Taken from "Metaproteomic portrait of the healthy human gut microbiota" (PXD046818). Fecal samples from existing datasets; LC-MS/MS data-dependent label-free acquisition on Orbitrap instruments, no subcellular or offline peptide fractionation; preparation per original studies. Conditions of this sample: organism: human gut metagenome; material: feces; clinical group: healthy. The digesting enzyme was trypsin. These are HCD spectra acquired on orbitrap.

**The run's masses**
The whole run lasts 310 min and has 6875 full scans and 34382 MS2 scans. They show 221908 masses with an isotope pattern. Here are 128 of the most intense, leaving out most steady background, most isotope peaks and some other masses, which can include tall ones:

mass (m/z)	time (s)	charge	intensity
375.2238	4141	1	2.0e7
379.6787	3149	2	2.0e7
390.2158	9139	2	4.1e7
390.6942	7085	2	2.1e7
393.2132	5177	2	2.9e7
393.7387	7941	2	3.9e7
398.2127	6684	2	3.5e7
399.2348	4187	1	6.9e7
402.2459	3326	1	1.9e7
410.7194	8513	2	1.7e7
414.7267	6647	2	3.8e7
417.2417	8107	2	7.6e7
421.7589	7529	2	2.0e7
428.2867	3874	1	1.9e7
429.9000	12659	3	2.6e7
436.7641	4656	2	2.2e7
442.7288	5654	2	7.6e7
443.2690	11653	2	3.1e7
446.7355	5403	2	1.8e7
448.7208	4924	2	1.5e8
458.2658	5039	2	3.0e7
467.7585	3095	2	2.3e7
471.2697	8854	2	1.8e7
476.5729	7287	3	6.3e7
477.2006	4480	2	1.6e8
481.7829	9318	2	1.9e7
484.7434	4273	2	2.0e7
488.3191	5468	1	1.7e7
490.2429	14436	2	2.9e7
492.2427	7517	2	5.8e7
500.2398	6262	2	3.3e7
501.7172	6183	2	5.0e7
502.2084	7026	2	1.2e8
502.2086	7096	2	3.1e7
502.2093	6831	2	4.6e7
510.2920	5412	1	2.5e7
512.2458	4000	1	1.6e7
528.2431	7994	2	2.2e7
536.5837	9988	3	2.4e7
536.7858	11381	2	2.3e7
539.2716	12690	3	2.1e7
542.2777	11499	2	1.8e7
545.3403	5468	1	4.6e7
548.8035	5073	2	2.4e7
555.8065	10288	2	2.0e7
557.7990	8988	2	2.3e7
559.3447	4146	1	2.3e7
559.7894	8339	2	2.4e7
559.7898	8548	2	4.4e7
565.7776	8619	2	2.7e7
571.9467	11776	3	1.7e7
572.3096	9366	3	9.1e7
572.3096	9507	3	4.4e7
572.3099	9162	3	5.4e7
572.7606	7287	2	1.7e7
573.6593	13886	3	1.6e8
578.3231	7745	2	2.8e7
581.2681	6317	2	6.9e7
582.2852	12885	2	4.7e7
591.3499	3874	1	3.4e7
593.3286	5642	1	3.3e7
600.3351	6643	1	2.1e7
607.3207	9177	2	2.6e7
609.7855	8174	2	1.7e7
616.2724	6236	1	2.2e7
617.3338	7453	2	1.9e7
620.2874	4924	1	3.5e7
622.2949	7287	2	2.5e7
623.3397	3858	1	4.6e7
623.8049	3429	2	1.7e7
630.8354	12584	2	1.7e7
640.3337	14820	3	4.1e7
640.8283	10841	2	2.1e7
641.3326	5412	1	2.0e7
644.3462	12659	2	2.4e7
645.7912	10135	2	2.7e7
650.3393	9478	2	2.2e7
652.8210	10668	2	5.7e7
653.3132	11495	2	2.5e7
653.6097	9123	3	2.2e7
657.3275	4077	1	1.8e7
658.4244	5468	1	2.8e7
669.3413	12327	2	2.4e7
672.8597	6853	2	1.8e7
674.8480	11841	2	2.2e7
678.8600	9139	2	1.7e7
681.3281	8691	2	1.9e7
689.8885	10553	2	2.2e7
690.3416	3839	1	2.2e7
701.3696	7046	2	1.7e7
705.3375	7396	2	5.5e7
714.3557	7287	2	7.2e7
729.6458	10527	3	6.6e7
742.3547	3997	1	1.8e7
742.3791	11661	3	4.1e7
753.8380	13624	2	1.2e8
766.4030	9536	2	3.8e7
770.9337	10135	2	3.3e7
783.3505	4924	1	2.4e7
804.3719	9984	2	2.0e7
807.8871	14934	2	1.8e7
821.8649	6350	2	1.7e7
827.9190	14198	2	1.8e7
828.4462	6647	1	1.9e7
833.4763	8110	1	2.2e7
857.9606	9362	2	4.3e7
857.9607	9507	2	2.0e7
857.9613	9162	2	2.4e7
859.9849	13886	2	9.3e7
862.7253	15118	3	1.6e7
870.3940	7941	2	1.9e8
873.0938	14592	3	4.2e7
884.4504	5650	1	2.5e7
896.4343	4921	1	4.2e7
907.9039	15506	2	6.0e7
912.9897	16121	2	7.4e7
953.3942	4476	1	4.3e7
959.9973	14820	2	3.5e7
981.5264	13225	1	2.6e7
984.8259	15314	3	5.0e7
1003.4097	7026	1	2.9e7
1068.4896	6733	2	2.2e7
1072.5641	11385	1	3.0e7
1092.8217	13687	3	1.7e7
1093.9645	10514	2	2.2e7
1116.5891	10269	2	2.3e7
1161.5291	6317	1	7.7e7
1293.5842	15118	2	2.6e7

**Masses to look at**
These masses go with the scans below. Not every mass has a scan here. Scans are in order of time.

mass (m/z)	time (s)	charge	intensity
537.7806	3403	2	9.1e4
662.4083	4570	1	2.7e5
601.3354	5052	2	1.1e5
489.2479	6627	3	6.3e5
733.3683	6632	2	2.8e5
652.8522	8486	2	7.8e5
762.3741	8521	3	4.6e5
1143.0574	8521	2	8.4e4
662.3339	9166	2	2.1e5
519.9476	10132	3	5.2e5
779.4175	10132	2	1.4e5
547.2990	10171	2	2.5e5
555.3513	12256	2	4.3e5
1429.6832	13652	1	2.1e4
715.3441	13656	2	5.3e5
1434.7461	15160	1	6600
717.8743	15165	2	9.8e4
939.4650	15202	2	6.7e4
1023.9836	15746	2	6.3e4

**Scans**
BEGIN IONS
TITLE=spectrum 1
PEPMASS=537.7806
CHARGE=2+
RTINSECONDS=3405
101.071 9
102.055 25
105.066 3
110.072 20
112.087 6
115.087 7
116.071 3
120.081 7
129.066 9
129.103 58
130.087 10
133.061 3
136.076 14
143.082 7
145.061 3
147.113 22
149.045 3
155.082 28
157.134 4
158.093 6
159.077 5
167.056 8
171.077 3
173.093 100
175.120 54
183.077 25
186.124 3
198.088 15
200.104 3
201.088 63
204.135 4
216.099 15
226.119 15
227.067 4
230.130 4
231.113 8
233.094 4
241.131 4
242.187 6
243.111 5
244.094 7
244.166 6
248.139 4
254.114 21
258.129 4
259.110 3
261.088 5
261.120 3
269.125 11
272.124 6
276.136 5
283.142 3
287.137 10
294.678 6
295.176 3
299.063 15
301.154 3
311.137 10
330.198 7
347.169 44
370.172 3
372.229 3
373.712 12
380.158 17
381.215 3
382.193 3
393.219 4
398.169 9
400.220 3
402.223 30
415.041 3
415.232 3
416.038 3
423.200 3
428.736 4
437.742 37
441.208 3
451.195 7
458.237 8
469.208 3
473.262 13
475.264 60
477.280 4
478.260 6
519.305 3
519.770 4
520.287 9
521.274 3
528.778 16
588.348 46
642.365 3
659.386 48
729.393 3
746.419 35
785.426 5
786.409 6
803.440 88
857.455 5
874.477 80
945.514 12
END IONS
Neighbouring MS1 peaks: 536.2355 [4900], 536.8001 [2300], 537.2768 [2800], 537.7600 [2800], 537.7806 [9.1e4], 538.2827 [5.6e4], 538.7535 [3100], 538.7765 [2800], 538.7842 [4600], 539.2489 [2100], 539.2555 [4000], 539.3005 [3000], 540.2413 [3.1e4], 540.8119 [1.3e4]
ID: EAAGSALKGDR
Confidence: near certain
What each peak is:
m/z 101.071: internal AG-CO
m/z 102.055: a1
m/z 112.087: immonium R-NH3
m/z 115.087: internal AA-CO
m/z 129.066: internal AG
m/z 143.082: internal AA
m/z 145.061: internal GS
m/z 158.093: y1-NH3
m/z 159.077: internal SA
m/z 173.093: a2
m/z 175.120: y1
m/z 183.077: b2-H2O
m/z 186.124: internal KG
m/z 198.088: internal AGS-H2O
m/z 200.104: internal AAG
m/z 201.088: b2
m/z 216.099: internal AGS
m/z 242.187: internal LK
m/z 254.114: b3-H2O
m/z 272.124: b3
m/z 287.137: internal AAGS
m/z 294.678: y5²⁺
m/z 301.154: internal KGD
m/z 311.137: b4-H2O
m/z 330.198: y6²⁺
m/z 347.169: y3
m/z 373.712: y7²⁺
m/z 398.169: b5-H2O
m/z 402.223: y8²⁺
m/z 428.736: y9-H2O²⁺
m/z 437.742: y9²⁺
m/z 458.237: y4-NH3
m/z 469.208: b6-H2O
m/z 473.262: y10²⁺
m/z 475.264: y4
m/z 528.778: precursor-H2O²⁺
m/z 588.348: y5
m/z 642.365: y6-NH3
m/z 659.386: y6
m/z 729.393: y7-NH3
m/z 746.419: y7
m/z 786.409: y8-NH3
m/z 803.440: y8
m/z 857.455: y9-NH3
m/z 874.477: y9
m/z 945.514: y10

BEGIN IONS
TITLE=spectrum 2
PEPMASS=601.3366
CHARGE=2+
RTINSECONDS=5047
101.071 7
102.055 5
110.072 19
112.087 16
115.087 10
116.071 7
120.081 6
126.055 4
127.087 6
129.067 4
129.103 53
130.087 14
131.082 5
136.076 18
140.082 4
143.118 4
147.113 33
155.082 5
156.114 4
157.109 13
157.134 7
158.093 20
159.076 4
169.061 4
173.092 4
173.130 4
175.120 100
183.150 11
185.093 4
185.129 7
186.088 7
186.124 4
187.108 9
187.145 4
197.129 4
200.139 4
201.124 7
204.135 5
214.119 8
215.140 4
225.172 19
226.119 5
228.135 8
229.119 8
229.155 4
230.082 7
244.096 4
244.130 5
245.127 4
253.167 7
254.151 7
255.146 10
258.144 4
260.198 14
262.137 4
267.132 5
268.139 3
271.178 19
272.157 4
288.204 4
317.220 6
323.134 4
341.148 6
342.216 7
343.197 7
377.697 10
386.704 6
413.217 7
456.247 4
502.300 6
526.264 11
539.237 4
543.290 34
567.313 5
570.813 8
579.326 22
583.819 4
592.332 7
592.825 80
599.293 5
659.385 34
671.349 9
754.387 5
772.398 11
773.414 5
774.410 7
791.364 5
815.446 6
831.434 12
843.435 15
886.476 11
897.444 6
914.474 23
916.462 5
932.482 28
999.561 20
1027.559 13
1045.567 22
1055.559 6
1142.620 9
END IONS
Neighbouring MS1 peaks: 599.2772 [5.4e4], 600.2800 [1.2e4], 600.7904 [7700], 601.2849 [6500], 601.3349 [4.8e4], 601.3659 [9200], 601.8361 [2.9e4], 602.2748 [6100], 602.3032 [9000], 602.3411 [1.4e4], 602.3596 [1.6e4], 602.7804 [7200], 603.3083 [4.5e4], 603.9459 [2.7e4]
ID: RLTGDQTAALR
Confidence: near certain
What each peak is:
m/z 101.071: immonium Q
m/z 112.087: immonium R-NH3
m/z 131.082: internal TG-CO
m/z 155.082: internal TA-H2O
m/z 157.109: y1-H2O
m/z 157.134: internal AL-CO
m/z 158.093: y1-NH3
m/z 159.076: internal TG
m/z 173.092: internal TA
m/z 175.120: y1
m/z 185.129: internal AL
m/z 187.145: internal LT-CO
m/z 197.129: internal LT-H2O
m/z 215.140: internal LT
m/z 226.119: internal TAA-H2O
m/z 244.096: internal DQ
m/z 244.130: internal TAA
m/z 253.167: b2-NH3
m/z 271.178: y2-NH3
m/z 288.204: y2
m/z 342.216: y3-NH3
m/z 377.697: b7-H2O²⁺
m/z 386.704: b7²⁺
m/z 413.217: b8-H2O²⁺
m/z 526.264: b5-NH3
m/z 543.290: b5
m/z 592.332: precursor-H2O²⁺
m/z 592.825: precursor-NH3²⁺
m/z 659.385: y6
m/z 671.349: b6
m/z 754.387: b7-H2O
m/z 772.398: b7
m/z 774.410: y7
m/z 831.434: y8
m/z 843.435: b8
m/z 886.476: a9
m/z 897.444: b9-NH3
m/z 914.474: b9
m/z 932.482: y9
m/z 999.561: a10
m/z 1027.559: b10
m/z 1045.567: y10

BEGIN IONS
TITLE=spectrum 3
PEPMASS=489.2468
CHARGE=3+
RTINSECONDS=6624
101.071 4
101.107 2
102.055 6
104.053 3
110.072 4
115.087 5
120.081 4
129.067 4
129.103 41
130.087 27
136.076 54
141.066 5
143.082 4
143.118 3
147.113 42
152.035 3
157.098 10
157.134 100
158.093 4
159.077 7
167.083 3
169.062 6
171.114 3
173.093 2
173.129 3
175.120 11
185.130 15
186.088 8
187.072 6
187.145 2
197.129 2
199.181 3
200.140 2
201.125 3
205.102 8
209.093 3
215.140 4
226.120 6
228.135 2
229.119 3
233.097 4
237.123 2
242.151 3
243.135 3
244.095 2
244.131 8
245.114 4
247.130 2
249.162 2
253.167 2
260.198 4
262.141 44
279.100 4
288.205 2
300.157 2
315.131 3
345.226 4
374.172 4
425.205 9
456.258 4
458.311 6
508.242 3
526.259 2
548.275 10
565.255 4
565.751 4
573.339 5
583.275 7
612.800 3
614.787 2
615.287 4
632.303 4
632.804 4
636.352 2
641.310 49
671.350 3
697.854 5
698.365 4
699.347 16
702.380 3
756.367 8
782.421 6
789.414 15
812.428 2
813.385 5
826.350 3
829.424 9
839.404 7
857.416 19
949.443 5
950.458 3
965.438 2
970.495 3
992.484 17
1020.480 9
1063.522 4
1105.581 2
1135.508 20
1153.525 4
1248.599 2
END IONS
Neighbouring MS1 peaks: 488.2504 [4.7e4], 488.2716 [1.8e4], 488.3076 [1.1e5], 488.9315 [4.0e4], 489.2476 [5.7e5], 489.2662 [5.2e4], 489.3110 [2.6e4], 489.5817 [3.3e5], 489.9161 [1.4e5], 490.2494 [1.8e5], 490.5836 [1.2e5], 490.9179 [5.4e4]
ID: ALGELRQDGTYDK
Confidence: near certain
What each peak is:
m/z 101.071: immonium Q
m/z 101.107: immonium K
m/z 102.055: immonium E
m/z 129.103: y1-H2O
m/z 130.087: y1-NH3
m/z 136.076: immonium Y
m/z 141.066: internal GT-H2O
m/z 143.118: internal LG-CO
m/z 147.113: y1
m/z 157.134: a2
m/z 159.077: internal GT
m/z 169.062: internal GE-H2O
m/z 171.114: internal LG
m/z 185.130: b2
m/z 187.072: internal GE
m/z 215.140: internal EL-CO
m/z 242.151: b3
m/z 243.135: internal EL
m/z 244.095: internal QD
m/z 244.131: y2-H2O
m/z 245.114: y2-NH3
m/z 262.141: y2
m/z 279.100: internal YD
m/z 300.157: internal LGE
m/z 425.205: y3
m/z 456.258: internal GELR
m/z 508.242: y4-H2O
m/z 526.259: y4
m/z 548.275: y9²⁺
m/z 583.275: y5
m/z 612.800: y10²⁺
m/z 632.303: y11-H2O²⁺
m/z 632.804: y11-H2O²⁺+i
m/z 641.310: y11²⁺
m/z 697.854: y12²⁺
m/z 965.438: y8-NH3

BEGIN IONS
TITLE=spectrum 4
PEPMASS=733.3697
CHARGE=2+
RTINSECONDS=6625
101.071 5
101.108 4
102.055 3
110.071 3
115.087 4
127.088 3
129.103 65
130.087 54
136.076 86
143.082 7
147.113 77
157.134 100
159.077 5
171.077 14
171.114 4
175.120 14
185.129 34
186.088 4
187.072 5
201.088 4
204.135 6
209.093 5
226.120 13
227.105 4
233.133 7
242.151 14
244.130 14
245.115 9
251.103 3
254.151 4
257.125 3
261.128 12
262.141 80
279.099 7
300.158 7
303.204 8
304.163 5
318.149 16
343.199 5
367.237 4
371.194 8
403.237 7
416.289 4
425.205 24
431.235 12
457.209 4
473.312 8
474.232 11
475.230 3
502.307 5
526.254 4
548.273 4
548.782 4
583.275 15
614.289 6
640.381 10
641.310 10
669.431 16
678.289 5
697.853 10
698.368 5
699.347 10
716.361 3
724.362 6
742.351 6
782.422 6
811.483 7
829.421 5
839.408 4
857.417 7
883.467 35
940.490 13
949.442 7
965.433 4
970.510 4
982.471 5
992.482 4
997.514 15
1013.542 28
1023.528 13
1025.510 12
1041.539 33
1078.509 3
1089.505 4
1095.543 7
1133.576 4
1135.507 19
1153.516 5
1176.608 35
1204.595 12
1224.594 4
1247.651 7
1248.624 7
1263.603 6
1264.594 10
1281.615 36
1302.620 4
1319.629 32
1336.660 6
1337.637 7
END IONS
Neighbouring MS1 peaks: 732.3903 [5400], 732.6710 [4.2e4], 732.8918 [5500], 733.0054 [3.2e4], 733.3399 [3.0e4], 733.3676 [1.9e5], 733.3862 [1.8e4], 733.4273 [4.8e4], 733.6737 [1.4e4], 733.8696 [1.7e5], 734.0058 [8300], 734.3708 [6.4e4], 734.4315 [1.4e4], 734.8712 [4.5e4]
Same neutral mass as scan 3, in a different charge state and at about the same time. Recurring here: scan 3's y1, y2, y3, y4, y5, y9²⁺, y11²⁺ and y12²⁺.
ID: ALGELRQDGTYDK
Confidence: near certain
What each peak is:
m/z 101.071: immonium Q
m/z 101.108: immonium K
m/z 102.055: immonium E
m/z 129.103: y1-H2O
m/z 130.087: y1-NH3
m/z 136.076: immonium Y
m/z 147.113: y1
m/z 157.134: a2
m/z 159.077: internal GT
m/z 171.114: internal LG
m/z 185.129: b2
m/z 187.072: internal GE
m/z 242.151: b3
m/z 244.130: y2-H2O
m/z 245.115: y2-NH3
m/z 251.103: internal YD-CO
m/z 262.141: y2
m/z 279.099: internal YD
m/z 300.158: internal LGE
m/z 343.199: a4
m/z 371.194: b4
m/z 425.205: y3
m/z 526.254: y4
m/z 548.273: y9²⁺
m/z 583.275: y5
m/z 640.381: b6
m/z 641.310: y11²⁺
m/z 697.853: y12²⁺
m/z 724.362: precursor-H2O²⁺
m/z 883.467: b8
m/z 940.490: b9
m/z 965.433: y8-NH3
m/z 982.471: y8
m/z 1013.542: a10
m/z 1023.528: b10-H2O
m/z 1041.539: b10
m/z 1095.543: y9
m/z 1176.608: a11
m/z 1204.595: b11
m/z 1224.594: y10
m/z 1263.603: y11-H2O
m/z 1264.594: y11-NH3
m/z 1281.615: y11
m/z 1319.629: b12

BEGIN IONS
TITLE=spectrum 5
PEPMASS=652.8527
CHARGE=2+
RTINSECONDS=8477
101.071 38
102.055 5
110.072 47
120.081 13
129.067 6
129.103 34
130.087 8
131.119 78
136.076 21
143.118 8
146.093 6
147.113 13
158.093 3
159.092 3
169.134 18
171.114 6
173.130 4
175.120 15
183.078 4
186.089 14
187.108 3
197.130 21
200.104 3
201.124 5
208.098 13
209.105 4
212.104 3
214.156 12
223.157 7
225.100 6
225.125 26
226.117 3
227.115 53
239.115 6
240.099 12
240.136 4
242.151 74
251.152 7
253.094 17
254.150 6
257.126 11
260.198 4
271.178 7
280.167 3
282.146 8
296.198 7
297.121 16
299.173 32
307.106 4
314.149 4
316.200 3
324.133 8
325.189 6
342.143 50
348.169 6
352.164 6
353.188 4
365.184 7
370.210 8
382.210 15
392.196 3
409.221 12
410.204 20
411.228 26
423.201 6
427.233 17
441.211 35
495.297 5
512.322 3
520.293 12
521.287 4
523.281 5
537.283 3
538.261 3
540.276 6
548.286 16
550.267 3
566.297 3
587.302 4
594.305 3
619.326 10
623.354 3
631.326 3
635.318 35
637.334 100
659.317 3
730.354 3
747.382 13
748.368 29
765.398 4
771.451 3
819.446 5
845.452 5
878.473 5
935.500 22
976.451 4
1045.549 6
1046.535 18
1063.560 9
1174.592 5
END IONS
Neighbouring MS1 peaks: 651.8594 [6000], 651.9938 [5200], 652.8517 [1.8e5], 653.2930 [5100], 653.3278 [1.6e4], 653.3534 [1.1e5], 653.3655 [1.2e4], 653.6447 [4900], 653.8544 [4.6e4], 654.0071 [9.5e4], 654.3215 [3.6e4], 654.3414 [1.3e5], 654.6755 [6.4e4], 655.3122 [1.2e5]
ID: LQQGLQPVVDHA
Confidence: near certain
What each peak is:
m/z 101.071: immonium Q
m/z 110.072: immonium H
m/z 143.118: internal GL-CO
m/z 158.093: internal QG-CO
m/z 169.134: internal PV-CO
m/z 171.114: internal GL
m/z 186.089: internal QG
m/z 197.130: internal PV
m/z 209.105: y2-H2O
m/z 214.156: a2
m/z 225.100: internal DH-CO
m/z 225.125: b2-NH3
m/z 227.115: y2
m/z 242.151: b2
m/z 253.094: internal DH
m/z 257.126: internal QQ
m/z 296.198: internal PVV
m/z 299.173: internal QGL
m/z 314.149: internal QQG
m/z 324.133: y3-H2O
m/z 325.189: internal QPV
m/z 342.143: y3
m/z 352.164: internal VDH
m/z 370.210: b3
m/z 409.221: b4-H2O
m/z 410.204: b4-NH3
m/z 411.228: internal PVVD
m/z 423.201: y4-H2O
m/z 427.233: b4
m/z 441.211: y4
m/z 540.276: y5
m/z 548.286: internal PVVDH
m/z 587.302: y11-H2O²⁺
m/z 619.326: y6-H2O
m/z 637.334: y6
m/z 747.382: y7-H2O
m/z 748.368: y7-NH3
m/z 765.398: y7
m/z 878.473: y8
m/z 935.500: y9
m/z 1045.549: y10-H2O
m/z 1046.535: y10-NH3
m/z 1063.560: y10
m/z 1174.592: y11-NH3

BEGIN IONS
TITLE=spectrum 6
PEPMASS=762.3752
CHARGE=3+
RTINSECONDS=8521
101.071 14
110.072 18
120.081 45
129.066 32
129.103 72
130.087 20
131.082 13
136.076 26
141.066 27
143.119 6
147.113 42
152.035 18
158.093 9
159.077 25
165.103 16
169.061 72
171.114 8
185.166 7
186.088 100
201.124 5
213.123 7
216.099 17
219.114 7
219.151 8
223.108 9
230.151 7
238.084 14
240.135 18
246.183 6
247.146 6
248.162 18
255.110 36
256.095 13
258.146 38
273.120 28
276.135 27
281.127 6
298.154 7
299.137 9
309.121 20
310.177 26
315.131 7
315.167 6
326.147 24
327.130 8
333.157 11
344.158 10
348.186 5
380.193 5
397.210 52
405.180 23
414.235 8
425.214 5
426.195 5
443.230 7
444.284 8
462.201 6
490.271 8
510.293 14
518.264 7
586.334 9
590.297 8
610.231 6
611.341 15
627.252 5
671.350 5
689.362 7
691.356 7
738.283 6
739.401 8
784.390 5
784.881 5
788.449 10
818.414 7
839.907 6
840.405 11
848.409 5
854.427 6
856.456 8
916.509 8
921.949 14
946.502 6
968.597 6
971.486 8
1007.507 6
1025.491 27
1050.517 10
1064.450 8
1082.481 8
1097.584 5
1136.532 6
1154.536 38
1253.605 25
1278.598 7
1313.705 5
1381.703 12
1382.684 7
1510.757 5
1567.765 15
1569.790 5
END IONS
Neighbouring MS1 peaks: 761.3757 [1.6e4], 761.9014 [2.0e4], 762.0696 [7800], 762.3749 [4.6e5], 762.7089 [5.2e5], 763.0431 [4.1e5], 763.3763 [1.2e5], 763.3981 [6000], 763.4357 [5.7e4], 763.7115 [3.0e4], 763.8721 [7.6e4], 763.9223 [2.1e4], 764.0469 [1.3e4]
ID: GQSAVFQGEKVEGNDQTISYK
Confidence: near certain
What each peak is:
m/z 101.071: immonium Q
m/z 120.081: immonium F
m/z 129.103: y1-H2O
m/z 130.087: y1-NH3
m/z 131.082: internal SA-CO
m/z 136.076: immonium Y
m/z 141.066: internal SA-H2O
m/z 143.119: internal AV-CO
m/z 147.113: y1
m/z 158.093: a2
m/z 159.077: internal SA
m/z 169.061: b2-NH3
m/z 171.114: internal AV
m/z 186.088: b2
m/z 201.124: internal IS
m/z 216.099: internal QS
m/z 219.151: internal VF-CO
m/z 230.151: internal EK-CO
m/z 240.135: internal EK-H2O
m/z 247.146: internal VF
m/z 255.110: b3-H2O
m/z 256.095: b3-NH3
m/z 258.146: internal EK
m/z 273.120: b3
m/z 276.135: internal FQ
m/z 310.177: y2
m/z 315.131: internal QGE
m/z 315.167: internal GEK
m/z 326.147: b4-H2O
m/z 327.130: b4-NH3
m/z 333.157: internal FQG
m/z 344.158: b4
m/z 397.210: y3
m/z 414.235: internal GEKV
m/z 425.214: b5-H2O
m/z 426.195: b5-NH3
m/z 443.230: b5
m/z 462.201: internal FQGE
m/z 510.293: y4
m/z 590.297: b6
m/z 611.341: y5
m/z 691.356: y12²⁺
m/z 739.401: y6
m/z 784.390: y14²⁺
m/z 839.907: y15-NH3²⁺
m/z 848.409: y15²⁺
m/z 854.427: y7
m/z 921.949: y16²⁺
m/z 971.486: y17²⁺
m/z 1025.491: y9
m/z 1050.517: y19²⁺
m/z 1136.532: y10-H2O
m/z 1154.536: y10
m/z 1253.605: y11
m/z 1381.703: y12
m/z 1510.757: y13
m/z 1567.765: y14

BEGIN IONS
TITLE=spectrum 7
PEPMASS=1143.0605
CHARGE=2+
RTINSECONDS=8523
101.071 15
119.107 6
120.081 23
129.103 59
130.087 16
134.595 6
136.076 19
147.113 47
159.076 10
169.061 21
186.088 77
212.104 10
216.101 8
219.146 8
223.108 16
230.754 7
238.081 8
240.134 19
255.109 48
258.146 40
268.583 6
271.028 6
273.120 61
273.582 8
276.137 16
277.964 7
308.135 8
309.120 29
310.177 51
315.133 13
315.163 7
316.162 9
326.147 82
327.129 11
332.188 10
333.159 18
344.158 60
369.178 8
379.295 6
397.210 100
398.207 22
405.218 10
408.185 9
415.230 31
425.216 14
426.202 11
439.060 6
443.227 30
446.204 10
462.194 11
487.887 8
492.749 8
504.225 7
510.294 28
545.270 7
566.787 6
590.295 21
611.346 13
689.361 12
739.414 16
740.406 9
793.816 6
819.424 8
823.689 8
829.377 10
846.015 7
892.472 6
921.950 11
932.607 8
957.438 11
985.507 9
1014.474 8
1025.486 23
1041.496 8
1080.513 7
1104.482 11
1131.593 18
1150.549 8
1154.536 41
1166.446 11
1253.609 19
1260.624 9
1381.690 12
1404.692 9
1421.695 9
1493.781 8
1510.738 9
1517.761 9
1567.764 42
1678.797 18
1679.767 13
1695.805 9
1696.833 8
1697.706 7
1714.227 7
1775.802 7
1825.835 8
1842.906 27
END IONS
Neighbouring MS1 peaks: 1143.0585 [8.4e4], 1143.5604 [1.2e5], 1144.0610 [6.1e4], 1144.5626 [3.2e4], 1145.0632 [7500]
Same neutral mass as scan 6, at another charge and at about the same time. Shared peaks include scan 6's y5, y9, y10, y11, y12, y13, y14 and y16²⁺.
ID: GQSAVFQGEKVEGNDQTISYK
Confidence: near certain
What each peak is:
m/z 101.071: immonium Q
m/z 120.081: immonium F
m/z 129.103: y1-H2O
m/z 130.087: y1-NH3
m/z 136.076: immonium Y
m/z 147.113: y1
m/z 159.076: internal SA
m/z 169.061: b2-NH3
m/z 186.088: b2
m/z 240.134: internal EK-H2O
m/z 255.109: b3-H2O
m/z 258.146: internal EK
m/z 273.120: b3
m/z 276.137: internal FQ
m/z 310.177: y2
m/z 315.133: internal QGE
m/z 316.162: a4
m/z 326.147: b4-H2O
m/z 327.129: b4-NH3
m/z 333.159: internal FQG
m/z 344.158: b4
m/z 397.210: y3
m/z 405.218: internal SAVF
m/z 415.230: a5
m/z 425.216: b5-H2O
m/z 426.202: b5-NH3
m/z 443.227: b5
m/z 510.294: y4
m/z 590.295: b6
m/z 611.346: y5
m/z 829.377: b16-NH3²⁺
m/z 921.950: y16²⁺
m/z 1025.486: y9
m/z 1131.593: b11
m/z 1154.536: y10
m/z 1253.609: y11
m/z 1260.624: b12
m/z 1381.690: y12
m/z 1510.738: y13
m/z 1567.764: y14
m/z 1678.797: y15-NH3
m/z 1842.906: y16

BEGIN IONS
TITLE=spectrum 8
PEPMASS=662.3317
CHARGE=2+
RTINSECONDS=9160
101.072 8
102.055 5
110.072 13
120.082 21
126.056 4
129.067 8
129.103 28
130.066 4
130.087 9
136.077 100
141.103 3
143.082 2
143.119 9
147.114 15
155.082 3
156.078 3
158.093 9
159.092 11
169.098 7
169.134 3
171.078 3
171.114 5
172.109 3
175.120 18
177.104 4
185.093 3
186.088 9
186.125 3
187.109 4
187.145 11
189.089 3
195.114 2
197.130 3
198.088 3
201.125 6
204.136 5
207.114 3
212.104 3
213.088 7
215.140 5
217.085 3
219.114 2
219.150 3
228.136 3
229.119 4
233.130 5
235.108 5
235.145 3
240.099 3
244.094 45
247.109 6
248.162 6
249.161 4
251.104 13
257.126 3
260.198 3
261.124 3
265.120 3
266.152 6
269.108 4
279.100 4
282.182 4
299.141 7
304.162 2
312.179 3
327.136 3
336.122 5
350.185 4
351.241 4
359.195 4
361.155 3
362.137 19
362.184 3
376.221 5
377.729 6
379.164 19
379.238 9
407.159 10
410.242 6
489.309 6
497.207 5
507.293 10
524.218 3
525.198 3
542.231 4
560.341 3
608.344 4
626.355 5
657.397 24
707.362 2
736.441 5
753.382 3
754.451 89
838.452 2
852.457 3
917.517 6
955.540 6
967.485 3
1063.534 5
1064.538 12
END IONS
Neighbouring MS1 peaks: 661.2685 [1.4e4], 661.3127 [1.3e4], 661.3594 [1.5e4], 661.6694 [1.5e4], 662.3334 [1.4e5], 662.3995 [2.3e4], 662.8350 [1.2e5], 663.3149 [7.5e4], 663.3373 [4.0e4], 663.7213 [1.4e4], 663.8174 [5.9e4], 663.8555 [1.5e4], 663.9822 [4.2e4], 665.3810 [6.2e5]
ID: AGDYYPPALQTK
Confidence: near certain
What each peak is:
m/z 101.072: a2
m/z 129.067: b2
m/z 129.103: y1-H2O
m/z 130.087: y1-NH3
m/z 136.077: immonium Y
m/z 141.103: internal PA-CO
m/z 147.114: y1
m/z 169.098: internal PA
m/z 195.114: internal PP
m/z 233.130: internal YP-CO
m/z 244.094: b3
m/z 248.162: y2
m/z 251.104: internal DY-CO
m/z 261.124: internal YP
m/z 266.152: internal PPA
m/z 279.100: internal DY
m/z 282.182: internal PAL
m/z 299.141: internal YY-CO
m/z 327.136: internal YY
m/z 336.122: internal GDY
m/z 359.195: y3-NH3
m/z 376.221: y3
m/z 377.729: y7²⁺
m/z 379.164: a4
m/z 379.238: internal PPAL
m/z 407.159: b4
m/z 410.242: internal PALQ
m/z 489.309: y4
m/z 507.293: internal PPALQ
m/z 560.341: y5
m/z 608.344: internal PPALQT
m/z 657.397: y6
m/z 736.441: y7-H2O
m/z 754.451: y7
m/z 917.517: y8

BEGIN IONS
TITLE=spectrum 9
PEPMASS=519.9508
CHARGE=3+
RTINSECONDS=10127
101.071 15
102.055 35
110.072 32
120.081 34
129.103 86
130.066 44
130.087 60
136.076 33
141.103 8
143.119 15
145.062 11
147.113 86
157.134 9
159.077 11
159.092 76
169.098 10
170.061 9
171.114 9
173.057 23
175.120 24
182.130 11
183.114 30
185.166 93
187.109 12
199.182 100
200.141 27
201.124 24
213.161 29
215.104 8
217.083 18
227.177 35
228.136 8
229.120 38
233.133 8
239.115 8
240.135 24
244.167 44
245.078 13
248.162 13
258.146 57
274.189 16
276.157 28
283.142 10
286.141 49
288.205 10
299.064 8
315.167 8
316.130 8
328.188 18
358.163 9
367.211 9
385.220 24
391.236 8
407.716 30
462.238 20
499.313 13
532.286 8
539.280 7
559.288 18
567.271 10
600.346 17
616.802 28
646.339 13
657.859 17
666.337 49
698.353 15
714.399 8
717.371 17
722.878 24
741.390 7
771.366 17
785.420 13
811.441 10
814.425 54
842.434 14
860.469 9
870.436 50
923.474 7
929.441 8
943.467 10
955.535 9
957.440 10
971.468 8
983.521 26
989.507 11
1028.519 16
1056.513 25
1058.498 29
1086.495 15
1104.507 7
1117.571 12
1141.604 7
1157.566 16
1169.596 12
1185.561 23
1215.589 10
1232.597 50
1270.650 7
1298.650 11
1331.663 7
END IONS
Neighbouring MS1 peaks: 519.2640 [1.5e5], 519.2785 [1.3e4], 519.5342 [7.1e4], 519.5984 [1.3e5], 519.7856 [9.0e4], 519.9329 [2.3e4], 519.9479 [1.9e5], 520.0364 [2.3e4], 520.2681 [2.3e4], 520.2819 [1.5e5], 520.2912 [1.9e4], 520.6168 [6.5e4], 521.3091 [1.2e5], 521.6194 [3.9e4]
ID: ILVDQERLEWEK
Confidence: near certain
What each peak is:
m/z 101.071: immonium Q
m/z 102.055: immonium E
m/z 129.103: y1-H2O
m/z 130.087: y1-NH3
m/z 147.113: y1
m/z 159.092: immonium W
m/z 199.182: a2
m/z 227.177: b2
m/z 258.146: y2-H2O
m/z 276.157: y2
m/z 328.188: internal LVD
m/z 462.238: y3
m/z 559.288: y8²⁺
m/z 616.802: y9²⁺
m/z 666.337: y10²⁺
m/z 722.878: y11²⁺
m/z 860.469: y6
m/z 989.507: y7
m/z 1117.571: y8
m/z 1232.597: y9
m/z 1331.663: y10

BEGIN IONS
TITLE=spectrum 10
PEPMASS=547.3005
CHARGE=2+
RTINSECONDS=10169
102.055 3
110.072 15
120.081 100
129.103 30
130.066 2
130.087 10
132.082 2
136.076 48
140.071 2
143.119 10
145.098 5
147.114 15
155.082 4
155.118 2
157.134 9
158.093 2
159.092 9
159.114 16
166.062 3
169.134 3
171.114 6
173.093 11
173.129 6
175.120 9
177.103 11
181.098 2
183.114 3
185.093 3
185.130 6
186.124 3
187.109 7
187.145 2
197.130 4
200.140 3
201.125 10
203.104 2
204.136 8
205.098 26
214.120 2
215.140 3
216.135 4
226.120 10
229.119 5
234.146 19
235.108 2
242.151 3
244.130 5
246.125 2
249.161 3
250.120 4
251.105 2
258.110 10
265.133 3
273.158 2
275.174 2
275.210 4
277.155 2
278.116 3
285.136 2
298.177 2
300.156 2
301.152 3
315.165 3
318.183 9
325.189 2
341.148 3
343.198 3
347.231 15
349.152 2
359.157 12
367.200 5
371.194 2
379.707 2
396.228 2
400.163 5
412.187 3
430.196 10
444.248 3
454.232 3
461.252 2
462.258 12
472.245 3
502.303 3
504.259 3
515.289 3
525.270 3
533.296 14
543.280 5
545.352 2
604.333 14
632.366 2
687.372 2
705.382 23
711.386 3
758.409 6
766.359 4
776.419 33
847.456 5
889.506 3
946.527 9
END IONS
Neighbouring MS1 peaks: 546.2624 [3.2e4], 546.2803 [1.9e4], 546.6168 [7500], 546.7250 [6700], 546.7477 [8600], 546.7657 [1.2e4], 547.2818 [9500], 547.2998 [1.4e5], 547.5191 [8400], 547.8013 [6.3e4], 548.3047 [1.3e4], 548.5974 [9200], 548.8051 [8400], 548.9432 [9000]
ID: FGIATAADLSK
Confidence: near certain
What each peak is:
m/z 120.081: immonium F
m/z 129.103: y1-H2O
m/z 130.087: y1-NH3
m/z 143.119: internal GI-CO
m/z 145.098: internal AT-CO
m/z 147.114: y1
m/z 155.082: internal AT-H2O
m/z 157.134: internal IA-CO
m/z 171.114: internal GI
m/z 173.093: internal AT
m/z 173.129: internal LS-CO
m/z 177.103: a2
m/z 183.114: internal LS-H2O
m/z 185.130: internal IA
m/z 201.125: internal LS
m/z 205.098: b2
m/z 216.135: y2-H2O
m/z 226.120: internal ATA-H2O
m/z 229.119: internal DL
m/z 234.146: y2
m/z 242.151: internal GIA
m/z 244.130: internal ATA
m/z 258.110: internal AAD
m/z 300.156: internal ADL
m/z 315.165: internal ATAA
m/z 318.183: b3
m/z 343.198: internal GIAT
m/z 347.231: y3
m/z 359.157: internal TAAD
m/z 371.194: internal AADL
m/z 379.707: y8-H2O²⁺
m/z 444.248: y4-H2O
m/z 462.258: y4
m/z 515.289: y5-H2O
m/z 533.296: y5
m/z 604.333: y6
m/z 687.372: y7-H2O
m/z 705.382: y7
m/z 758.409: y8-H2O
m/z 776.419: y8
m/z 889.506: y9
m/z 946.527: y10

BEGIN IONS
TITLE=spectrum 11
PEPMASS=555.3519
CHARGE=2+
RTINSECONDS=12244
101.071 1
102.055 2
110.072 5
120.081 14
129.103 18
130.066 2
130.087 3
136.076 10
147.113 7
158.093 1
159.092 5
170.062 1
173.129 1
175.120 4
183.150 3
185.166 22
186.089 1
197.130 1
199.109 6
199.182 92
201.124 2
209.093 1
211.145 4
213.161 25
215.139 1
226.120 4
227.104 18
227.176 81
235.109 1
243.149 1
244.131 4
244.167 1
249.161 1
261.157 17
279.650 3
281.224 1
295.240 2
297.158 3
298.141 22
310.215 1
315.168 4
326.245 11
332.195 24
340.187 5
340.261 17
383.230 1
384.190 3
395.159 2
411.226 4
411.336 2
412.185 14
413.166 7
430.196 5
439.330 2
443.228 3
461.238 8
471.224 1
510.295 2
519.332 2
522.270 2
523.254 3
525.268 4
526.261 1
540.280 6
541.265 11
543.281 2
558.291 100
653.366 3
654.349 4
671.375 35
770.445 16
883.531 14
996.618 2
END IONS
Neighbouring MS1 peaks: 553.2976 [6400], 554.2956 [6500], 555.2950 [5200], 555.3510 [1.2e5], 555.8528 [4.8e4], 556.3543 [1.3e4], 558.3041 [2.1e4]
ID: LLVILPEANK
Confidence: near certain
What each peak is:
m/z 102.055: immonium E
m/z 129.103: y1-H2O
m/z 130.087: y1-NH3
m/z 147.113: y1
m/z 158.093: internal AN-CO
m/z 183.150: internal LP-CO
m/z 185.166: internal LV-CO
m/z 186.089: internal AN
m/z 199.109: internal PE-CO
m/z 199.182: a2
m/z 209.093: internal PE-H2O
m/z 211.145: internal LP
m/z 213.161: internal LV
m/z 227.104: internal PE
m/z 227.176: b2
m/z 244.131: y2-NH3
m/z 261.157: y2
m/z 279.650: y5²⁺
m/z 298.141: internal PEA
m/z 315.168: y3-NH3
m/z 326.245: b3
m/z 332.195: y3
m/z 340.187: internal LPE
m/z 411.226: internal LPEA
m/z 411.336: a4
m/z 412.185: internal PEAN
m/z 439.330: b4
m/z 443.228: y4-H2O
m/z 461.238: y4
m/z 540.280: y5-H2O
m/z 541.265: y5-NH3
m/z 558.291: y5
m/z 653.366: y6-H2O
m/z 654.349: y6-NH3
m/z 671.375: y6
m/z 883.531: y8
m/z 996.618: y9

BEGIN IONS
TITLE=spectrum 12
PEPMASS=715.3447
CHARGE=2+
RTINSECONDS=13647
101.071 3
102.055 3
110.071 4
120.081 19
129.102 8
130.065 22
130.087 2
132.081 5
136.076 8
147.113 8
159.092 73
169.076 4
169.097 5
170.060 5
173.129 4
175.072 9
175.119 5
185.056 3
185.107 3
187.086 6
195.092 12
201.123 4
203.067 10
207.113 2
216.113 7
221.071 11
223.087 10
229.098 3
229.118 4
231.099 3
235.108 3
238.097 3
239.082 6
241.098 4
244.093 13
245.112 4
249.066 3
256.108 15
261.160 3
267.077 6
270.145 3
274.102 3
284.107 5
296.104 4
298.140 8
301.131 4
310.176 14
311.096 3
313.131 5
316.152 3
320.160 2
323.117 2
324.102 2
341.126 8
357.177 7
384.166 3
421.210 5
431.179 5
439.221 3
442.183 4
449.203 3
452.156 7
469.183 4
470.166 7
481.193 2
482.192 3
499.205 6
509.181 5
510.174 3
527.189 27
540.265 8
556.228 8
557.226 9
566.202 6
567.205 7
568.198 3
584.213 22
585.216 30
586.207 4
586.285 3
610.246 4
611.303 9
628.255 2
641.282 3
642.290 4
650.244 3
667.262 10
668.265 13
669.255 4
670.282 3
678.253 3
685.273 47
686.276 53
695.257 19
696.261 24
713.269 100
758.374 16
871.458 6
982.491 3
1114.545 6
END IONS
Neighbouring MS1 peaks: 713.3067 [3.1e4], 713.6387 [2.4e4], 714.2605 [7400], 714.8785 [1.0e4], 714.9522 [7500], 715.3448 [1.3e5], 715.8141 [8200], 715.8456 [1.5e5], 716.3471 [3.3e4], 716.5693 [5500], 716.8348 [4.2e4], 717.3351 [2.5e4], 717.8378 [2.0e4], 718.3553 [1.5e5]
ID: DSLDQIFATEYK
Confidence: near certain
What each peak is:
m/z 101.071: immonium Q
m/z 102.055: immonium E
m/z 120.081: immonium F
m/z 129.102: y1-H2O
m/z 130.087: y1-NH3
m/z 136.076: immonium Y
m/z 147.113: y1
m/z 175.072: a2
m/z 185.056: b2-H2O
m/z 203.067: b2
m/z 298.140: b3-H2O
m/z 310.176: y2
m/z 316.152: b3
m/z 421.210: y3-H2O
m/z 431.179: b4
m/z 439.221: y3
m/z 540.265: y4
m/z 611.303: y5
m/z 758.374: y6
m/z 871.458: y7
m/z 982.491: y8-NH3
m/z 1114.545: y9

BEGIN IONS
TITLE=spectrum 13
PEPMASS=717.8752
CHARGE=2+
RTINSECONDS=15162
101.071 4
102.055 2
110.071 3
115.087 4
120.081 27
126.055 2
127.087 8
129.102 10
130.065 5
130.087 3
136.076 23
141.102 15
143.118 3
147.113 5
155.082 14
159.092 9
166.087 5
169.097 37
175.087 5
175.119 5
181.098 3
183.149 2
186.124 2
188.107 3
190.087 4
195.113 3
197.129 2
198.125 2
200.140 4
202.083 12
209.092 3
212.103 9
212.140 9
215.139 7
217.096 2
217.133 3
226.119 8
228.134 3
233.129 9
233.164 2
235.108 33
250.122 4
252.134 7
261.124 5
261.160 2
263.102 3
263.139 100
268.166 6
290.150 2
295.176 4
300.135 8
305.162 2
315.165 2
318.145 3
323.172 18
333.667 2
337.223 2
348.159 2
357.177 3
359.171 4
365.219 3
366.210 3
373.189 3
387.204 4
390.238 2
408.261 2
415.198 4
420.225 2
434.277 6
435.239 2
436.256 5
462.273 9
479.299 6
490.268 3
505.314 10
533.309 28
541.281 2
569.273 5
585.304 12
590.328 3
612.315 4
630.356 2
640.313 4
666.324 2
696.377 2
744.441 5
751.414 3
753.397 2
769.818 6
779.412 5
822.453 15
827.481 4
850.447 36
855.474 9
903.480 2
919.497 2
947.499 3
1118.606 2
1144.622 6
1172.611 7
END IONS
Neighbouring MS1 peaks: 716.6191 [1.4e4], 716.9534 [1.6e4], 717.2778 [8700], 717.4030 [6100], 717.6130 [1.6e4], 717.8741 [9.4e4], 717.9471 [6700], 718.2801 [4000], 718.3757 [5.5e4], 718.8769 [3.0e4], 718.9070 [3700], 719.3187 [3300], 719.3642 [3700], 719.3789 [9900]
ID: GPYPPGPLAPPQPF
Confidence: near certain
What each peak is:
m/z 101.071: immonium Q
m/z 120.081: immonium F
m/z 127.087: a2
m/z 136.076: immonium Y
m/z 155.082: b2
m/z 166.087: y1
m/z 252.134: internal PPG
m/z 263.139: y2
m/z 268.166: internal GPL
m/z 290.150: a3
m/z 300.135: b3-H2O
m/z 318.145: b3
m/z 323.172: internal PPQ
m/z 365.219: internal PGPL
m/z 373.189: y3-H2O
m/z 387.204: a4
m/z 415.198: b4
m/z 420.225: internal PPQP
m/z 436.256: internal PGPLA
m/z 462.273: internal PPGPL
m/z 533.309: internal PPGPLA
m/z 541.281: a6
m/z 569.273: b6
m/z 585.304: y5
m/z 666.324: b7
m/z 751.414: a8
m/z 779.412: b8
m/z 822.453: a9
m/z 850.447: b9
m/z 947.499: b10
m/z 1144.622: a12
m/z 1172.611: b12

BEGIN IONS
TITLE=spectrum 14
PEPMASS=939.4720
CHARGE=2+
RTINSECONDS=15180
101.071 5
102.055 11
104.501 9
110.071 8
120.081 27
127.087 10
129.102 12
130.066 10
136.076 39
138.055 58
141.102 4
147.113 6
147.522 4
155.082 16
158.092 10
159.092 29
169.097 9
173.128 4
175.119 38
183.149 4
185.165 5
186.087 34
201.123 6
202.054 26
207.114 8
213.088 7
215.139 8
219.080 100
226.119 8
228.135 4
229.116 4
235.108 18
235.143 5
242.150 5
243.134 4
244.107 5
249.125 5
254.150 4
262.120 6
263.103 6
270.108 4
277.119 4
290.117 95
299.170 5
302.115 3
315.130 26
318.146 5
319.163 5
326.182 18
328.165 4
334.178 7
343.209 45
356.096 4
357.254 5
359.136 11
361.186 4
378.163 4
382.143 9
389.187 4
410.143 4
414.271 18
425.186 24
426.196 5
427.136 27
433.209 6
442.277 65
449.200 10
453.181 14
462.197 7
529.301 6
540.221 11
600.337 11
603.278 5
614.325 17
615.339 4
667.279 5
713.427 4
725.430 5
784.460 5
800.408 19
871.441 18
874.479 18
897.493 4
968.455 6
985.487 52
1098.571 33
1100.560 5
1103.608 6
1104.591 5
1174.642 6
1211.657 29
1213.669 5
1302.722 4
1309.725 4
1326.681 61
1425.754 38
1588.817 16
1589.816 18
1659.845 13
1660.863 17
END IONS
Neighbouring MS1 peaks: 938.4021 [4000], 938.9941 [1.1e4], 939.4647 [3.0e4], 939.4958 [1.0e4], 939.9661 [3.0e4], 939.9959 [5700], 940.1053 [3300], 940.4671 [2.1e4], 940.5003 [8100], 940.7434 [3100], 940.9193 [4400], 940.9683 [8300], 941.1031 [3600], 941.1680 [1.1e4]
ID: AM[Oxidation]AYVDLINAWGDVPAR
Confidence: near certain
What each peak is:
m/z 136.076: immonium Y
m/z 141.102: internal PA-CO
m/z 155.082: b2-CH4SO
m/z 158.092: y1-NH3
m/z 159.092: immonium W
m/z 169.097: internal PA
m/z 175.119: y1
m/z 186.087: internal NA
m/z 201.123: internal DL-CO
m/z 207.114: internal AY-CO
m/z 219.080: b2
m/z 226.119: b3-CH4SO
m/z 228.135: internal IN
m/z 229.116: internal DL
m/z 235.108: internal AY
m/z 244.107: internal WG
m/z 262.120: a3
m/z 290.117: b3
m/z 299.170: internal INA
m/z 326.182: y3-NH3
m/z 334.178: internal AYV
m/z 343.209: y3
m/z 359.136: internal WGD
m/z 378.163: internal YVD
m/z 382.143: internal M[Oxidation]AY
m/z 425.186: a4
m/z 442.277: y4
m/z 449.200: internal AYVD
m/z 453.181: b4
m/z 603.278: b6-CH4SO
m/z 614.325: y6
m/z 667.279: b6
m/z 800.408: y7
m/z 871.441: y8
m/z 968.455: y9-NH3
m/z 985.487: y9
m/z 1098.571: y10
m/z 1211.657: y11
m/z 1326.681: y12
m/z 1425.754: y13
m/z 1588.817: y14
m/z 1589.816: y14+i
m/z 1659.845: y15

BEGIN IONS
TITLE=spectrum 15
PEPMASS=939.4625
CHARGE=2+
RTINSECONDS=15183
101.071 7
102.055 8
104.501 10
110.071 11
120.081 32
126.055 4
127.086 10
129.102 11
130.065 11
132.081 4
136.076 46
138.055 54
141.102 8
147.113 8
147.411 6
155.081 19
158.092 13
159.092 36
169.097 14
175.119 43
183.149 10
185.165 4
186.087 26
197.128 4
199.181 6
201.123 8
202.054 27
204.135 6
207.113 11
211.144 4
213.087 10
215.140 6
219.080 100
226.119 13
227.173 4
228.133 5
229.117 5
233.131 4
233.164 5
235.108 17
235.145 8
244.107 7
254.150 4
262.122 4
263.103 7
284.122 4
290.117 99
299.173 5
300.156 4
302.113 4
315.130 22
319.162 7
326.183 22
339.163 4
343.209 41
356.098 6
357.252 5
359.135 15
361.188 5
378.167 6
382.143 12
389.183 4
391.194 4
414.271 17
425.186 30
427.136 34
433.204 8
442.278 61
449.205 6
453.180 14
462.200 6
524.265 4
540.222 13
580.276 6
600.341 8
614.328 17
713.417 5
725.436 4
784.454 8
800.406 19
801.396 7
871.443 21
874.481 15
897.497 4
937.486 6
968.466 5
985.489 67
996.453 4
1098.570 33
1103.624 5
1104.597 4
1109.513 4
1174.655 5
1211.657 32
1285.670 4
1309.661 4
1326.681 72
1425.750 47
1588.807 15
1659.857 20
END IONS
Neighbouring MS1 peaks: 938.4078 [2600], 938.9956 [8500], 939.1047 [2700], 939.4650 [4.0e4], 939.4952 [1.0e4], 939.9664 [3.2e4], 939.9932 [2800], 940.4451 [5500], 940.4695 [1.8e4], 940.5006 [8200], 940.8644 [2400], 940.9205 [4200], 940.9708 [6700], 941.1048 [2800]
Same precursor as scan 14 and at about the same time. Shared peaks include that scan's y8, y9, y10, y11, y12, y13, y14 and y15.
ID: AM[Oxidation]AYVDLINAWGDVPAR
Confidence: near certain
What each peak is:
m/z 136.076: immonium Y
m/z 141.102: internal PA-CO
m/z 155.081: b2-CH4SO
m/z 158.092: y1-NH3
m/z 159.092: immonium W
m/z 169.097: internal PA
m/z 175.119: y1
m/z 186.087: internal NA
m/z 197.128: internal VP
m/z 201.123: internal DL-CO
m/z 207.113: internal AY-CO
m/z 219.080: b2
m/z 226.119: b3-CH4SO
m/z 228.133: internal IN
m/z 229.117: internal DL
m/z 235.108: internal AY
m/z 244.107: internal WG
m/z 262.122: a3
m/z 290.117: b3
m/z 299.173: internal INA
m/z 326.183: y3-NH3
m/z 343.209: y3
m/z 359.135: internal WGD
m/z 378.167: internal YVD
m/z 382.143: internal M[Oxidation]AY
m/z 389.183: b4-CH4SO
m/z 425.186: a4
m/z 442.278: y4
m/z 449.205: internal AYVD
m/z 453.180: b4
m/z 614.328: y6
m/z 800.406: y7
m/z 871.443: y8
m/z 968.466: y9-NH3
m/z 985.489: y9
m/z 1098.570: y10
m/z 1211.657: y11
m/z 1309.661: y12-NH3
m/z 1326.681: y12
m/z 1425.750: y13
m/z 1588.807: y14
m/z 1659.857: y15

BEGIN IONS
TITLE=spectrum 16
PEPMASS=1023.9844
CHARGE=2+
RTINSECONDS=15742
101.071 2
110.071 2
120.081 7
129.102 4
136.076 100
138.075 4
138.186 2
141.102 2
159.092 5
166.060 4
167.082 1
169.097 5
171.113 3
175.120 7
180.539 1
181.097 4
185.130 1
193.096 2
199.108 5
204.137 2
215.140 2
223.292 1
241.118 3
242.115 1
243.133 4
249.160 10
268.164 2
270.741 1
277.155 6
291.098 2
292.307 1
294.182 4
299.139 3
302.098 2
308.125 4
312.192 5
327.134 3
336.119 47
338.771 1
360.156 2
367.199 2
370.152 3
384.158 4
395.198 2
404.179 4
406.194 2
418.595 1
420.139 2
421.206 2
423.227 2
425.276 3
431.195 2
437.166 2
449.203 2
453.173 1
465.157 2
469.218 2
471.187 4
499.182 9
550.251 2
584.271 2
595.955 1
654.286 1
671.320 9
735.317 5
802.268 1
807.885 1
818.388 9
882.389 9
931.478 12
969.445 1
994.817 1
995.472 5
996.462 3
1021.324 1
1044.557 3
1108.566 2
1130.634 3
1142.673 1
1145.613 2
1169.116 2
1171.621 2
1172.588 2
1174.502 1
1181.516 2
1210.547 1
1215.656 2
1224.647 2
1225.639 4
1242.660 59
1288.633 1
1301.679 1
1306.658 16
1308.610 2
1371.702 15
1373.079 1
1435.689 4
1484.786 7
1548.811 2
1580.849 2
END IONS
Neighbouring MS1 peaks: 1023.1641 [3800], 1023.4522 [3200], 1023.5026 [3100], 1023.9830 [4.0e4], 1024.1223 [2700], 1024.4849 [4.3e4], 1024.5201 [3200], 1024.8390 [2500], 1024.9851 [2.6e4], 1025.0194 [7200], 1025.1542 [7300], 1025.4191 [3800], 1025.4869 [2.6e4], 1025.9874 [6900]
ID: DGYYLEPTILFGQNNM[Oxidation]R
Confidence: near certain
What each peak is:
m/z 101.071: immonium Q
m/z 120.081: immonium F
m/z 136.076: immonium Y
m/z 171.113: internal PT-CO
m/z 175.120: y1
m/z 181.097: internal PT-H2O
m/z 199.108: internal PT
m/z 215.140: internal TI
m/z 243.133: internal LE
m/z 249.160: internal YL-CO
m/z 277.155: internal YL
m/z 294.182: internal PTI-H2O
m/z 299.139: internal YY-CO
m/z 308.125: a3
m/z 312.192: internal PTI
m/z 327.134: internal YY
m/z 336.119: b3
m/z 384.158: internal GYY
m/z 425.276: internal PTIL
m/z 471.187: a4
m/z 499.182: b4
m/z 550.251: y4
m/z 671.320: y6-CH4SO
m/z 735.317: y6
m/z 818.388: y7-CH4SO
m/z 882.389: y7
m/z 931.478: y8-CH4SO
m/z 995.472: y8
m/z 1044.557: y9-CH4SO
m/z 1108.566: y9
m/z 1145.613: y10-CH4SO
m/z 1242.660: y11-CH4SO
m/z 1288.633: y11-H2O
m/z 1306.658: y11
m/z 1371.702: y12-CH4SO
m/z 1435.689: y12
m/z 1484.786: y13-CH4SO
m/z 1548.811: y13

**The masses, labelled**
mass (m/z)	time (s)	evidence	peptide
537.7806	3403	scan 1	EAAGSALKGDR
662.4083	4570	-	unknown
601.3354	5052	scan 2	RLTGDQTAALR
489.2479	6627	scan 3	ALGELRQDGTYDK
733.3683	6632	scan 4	ALGELRQDGTYDK
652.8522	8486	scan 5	LQQGLQPVVDHA
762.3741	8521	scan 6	GQSAVFQGEKVEGNDQTISYK
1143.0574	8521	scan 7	GQSAVFQGEKVEGNDQTISYK
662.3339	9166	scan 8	AGDYYPPALQTK
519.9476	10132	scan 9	ILVDQERLEWEK
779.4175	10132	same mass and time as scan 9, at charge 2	ILVDQERLEWEK
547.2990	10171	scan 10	FGIATAADLSK
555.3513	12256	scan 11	LLVILPEANK
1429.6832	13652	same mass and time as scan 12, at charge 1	DSLDQIFATEYK
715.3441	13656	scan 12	DSLDQIFATEYK
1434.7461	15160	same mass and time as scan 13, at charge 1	GPYPPGPLAPPQPF
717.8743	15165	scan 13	GPYPPGPLAPPQPF
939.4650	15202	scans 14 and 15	AM[Oxidation]AYVDLINAWGDVPAR
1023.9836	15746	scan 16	DGYYLEPTILFGQNNM[Oxidation]R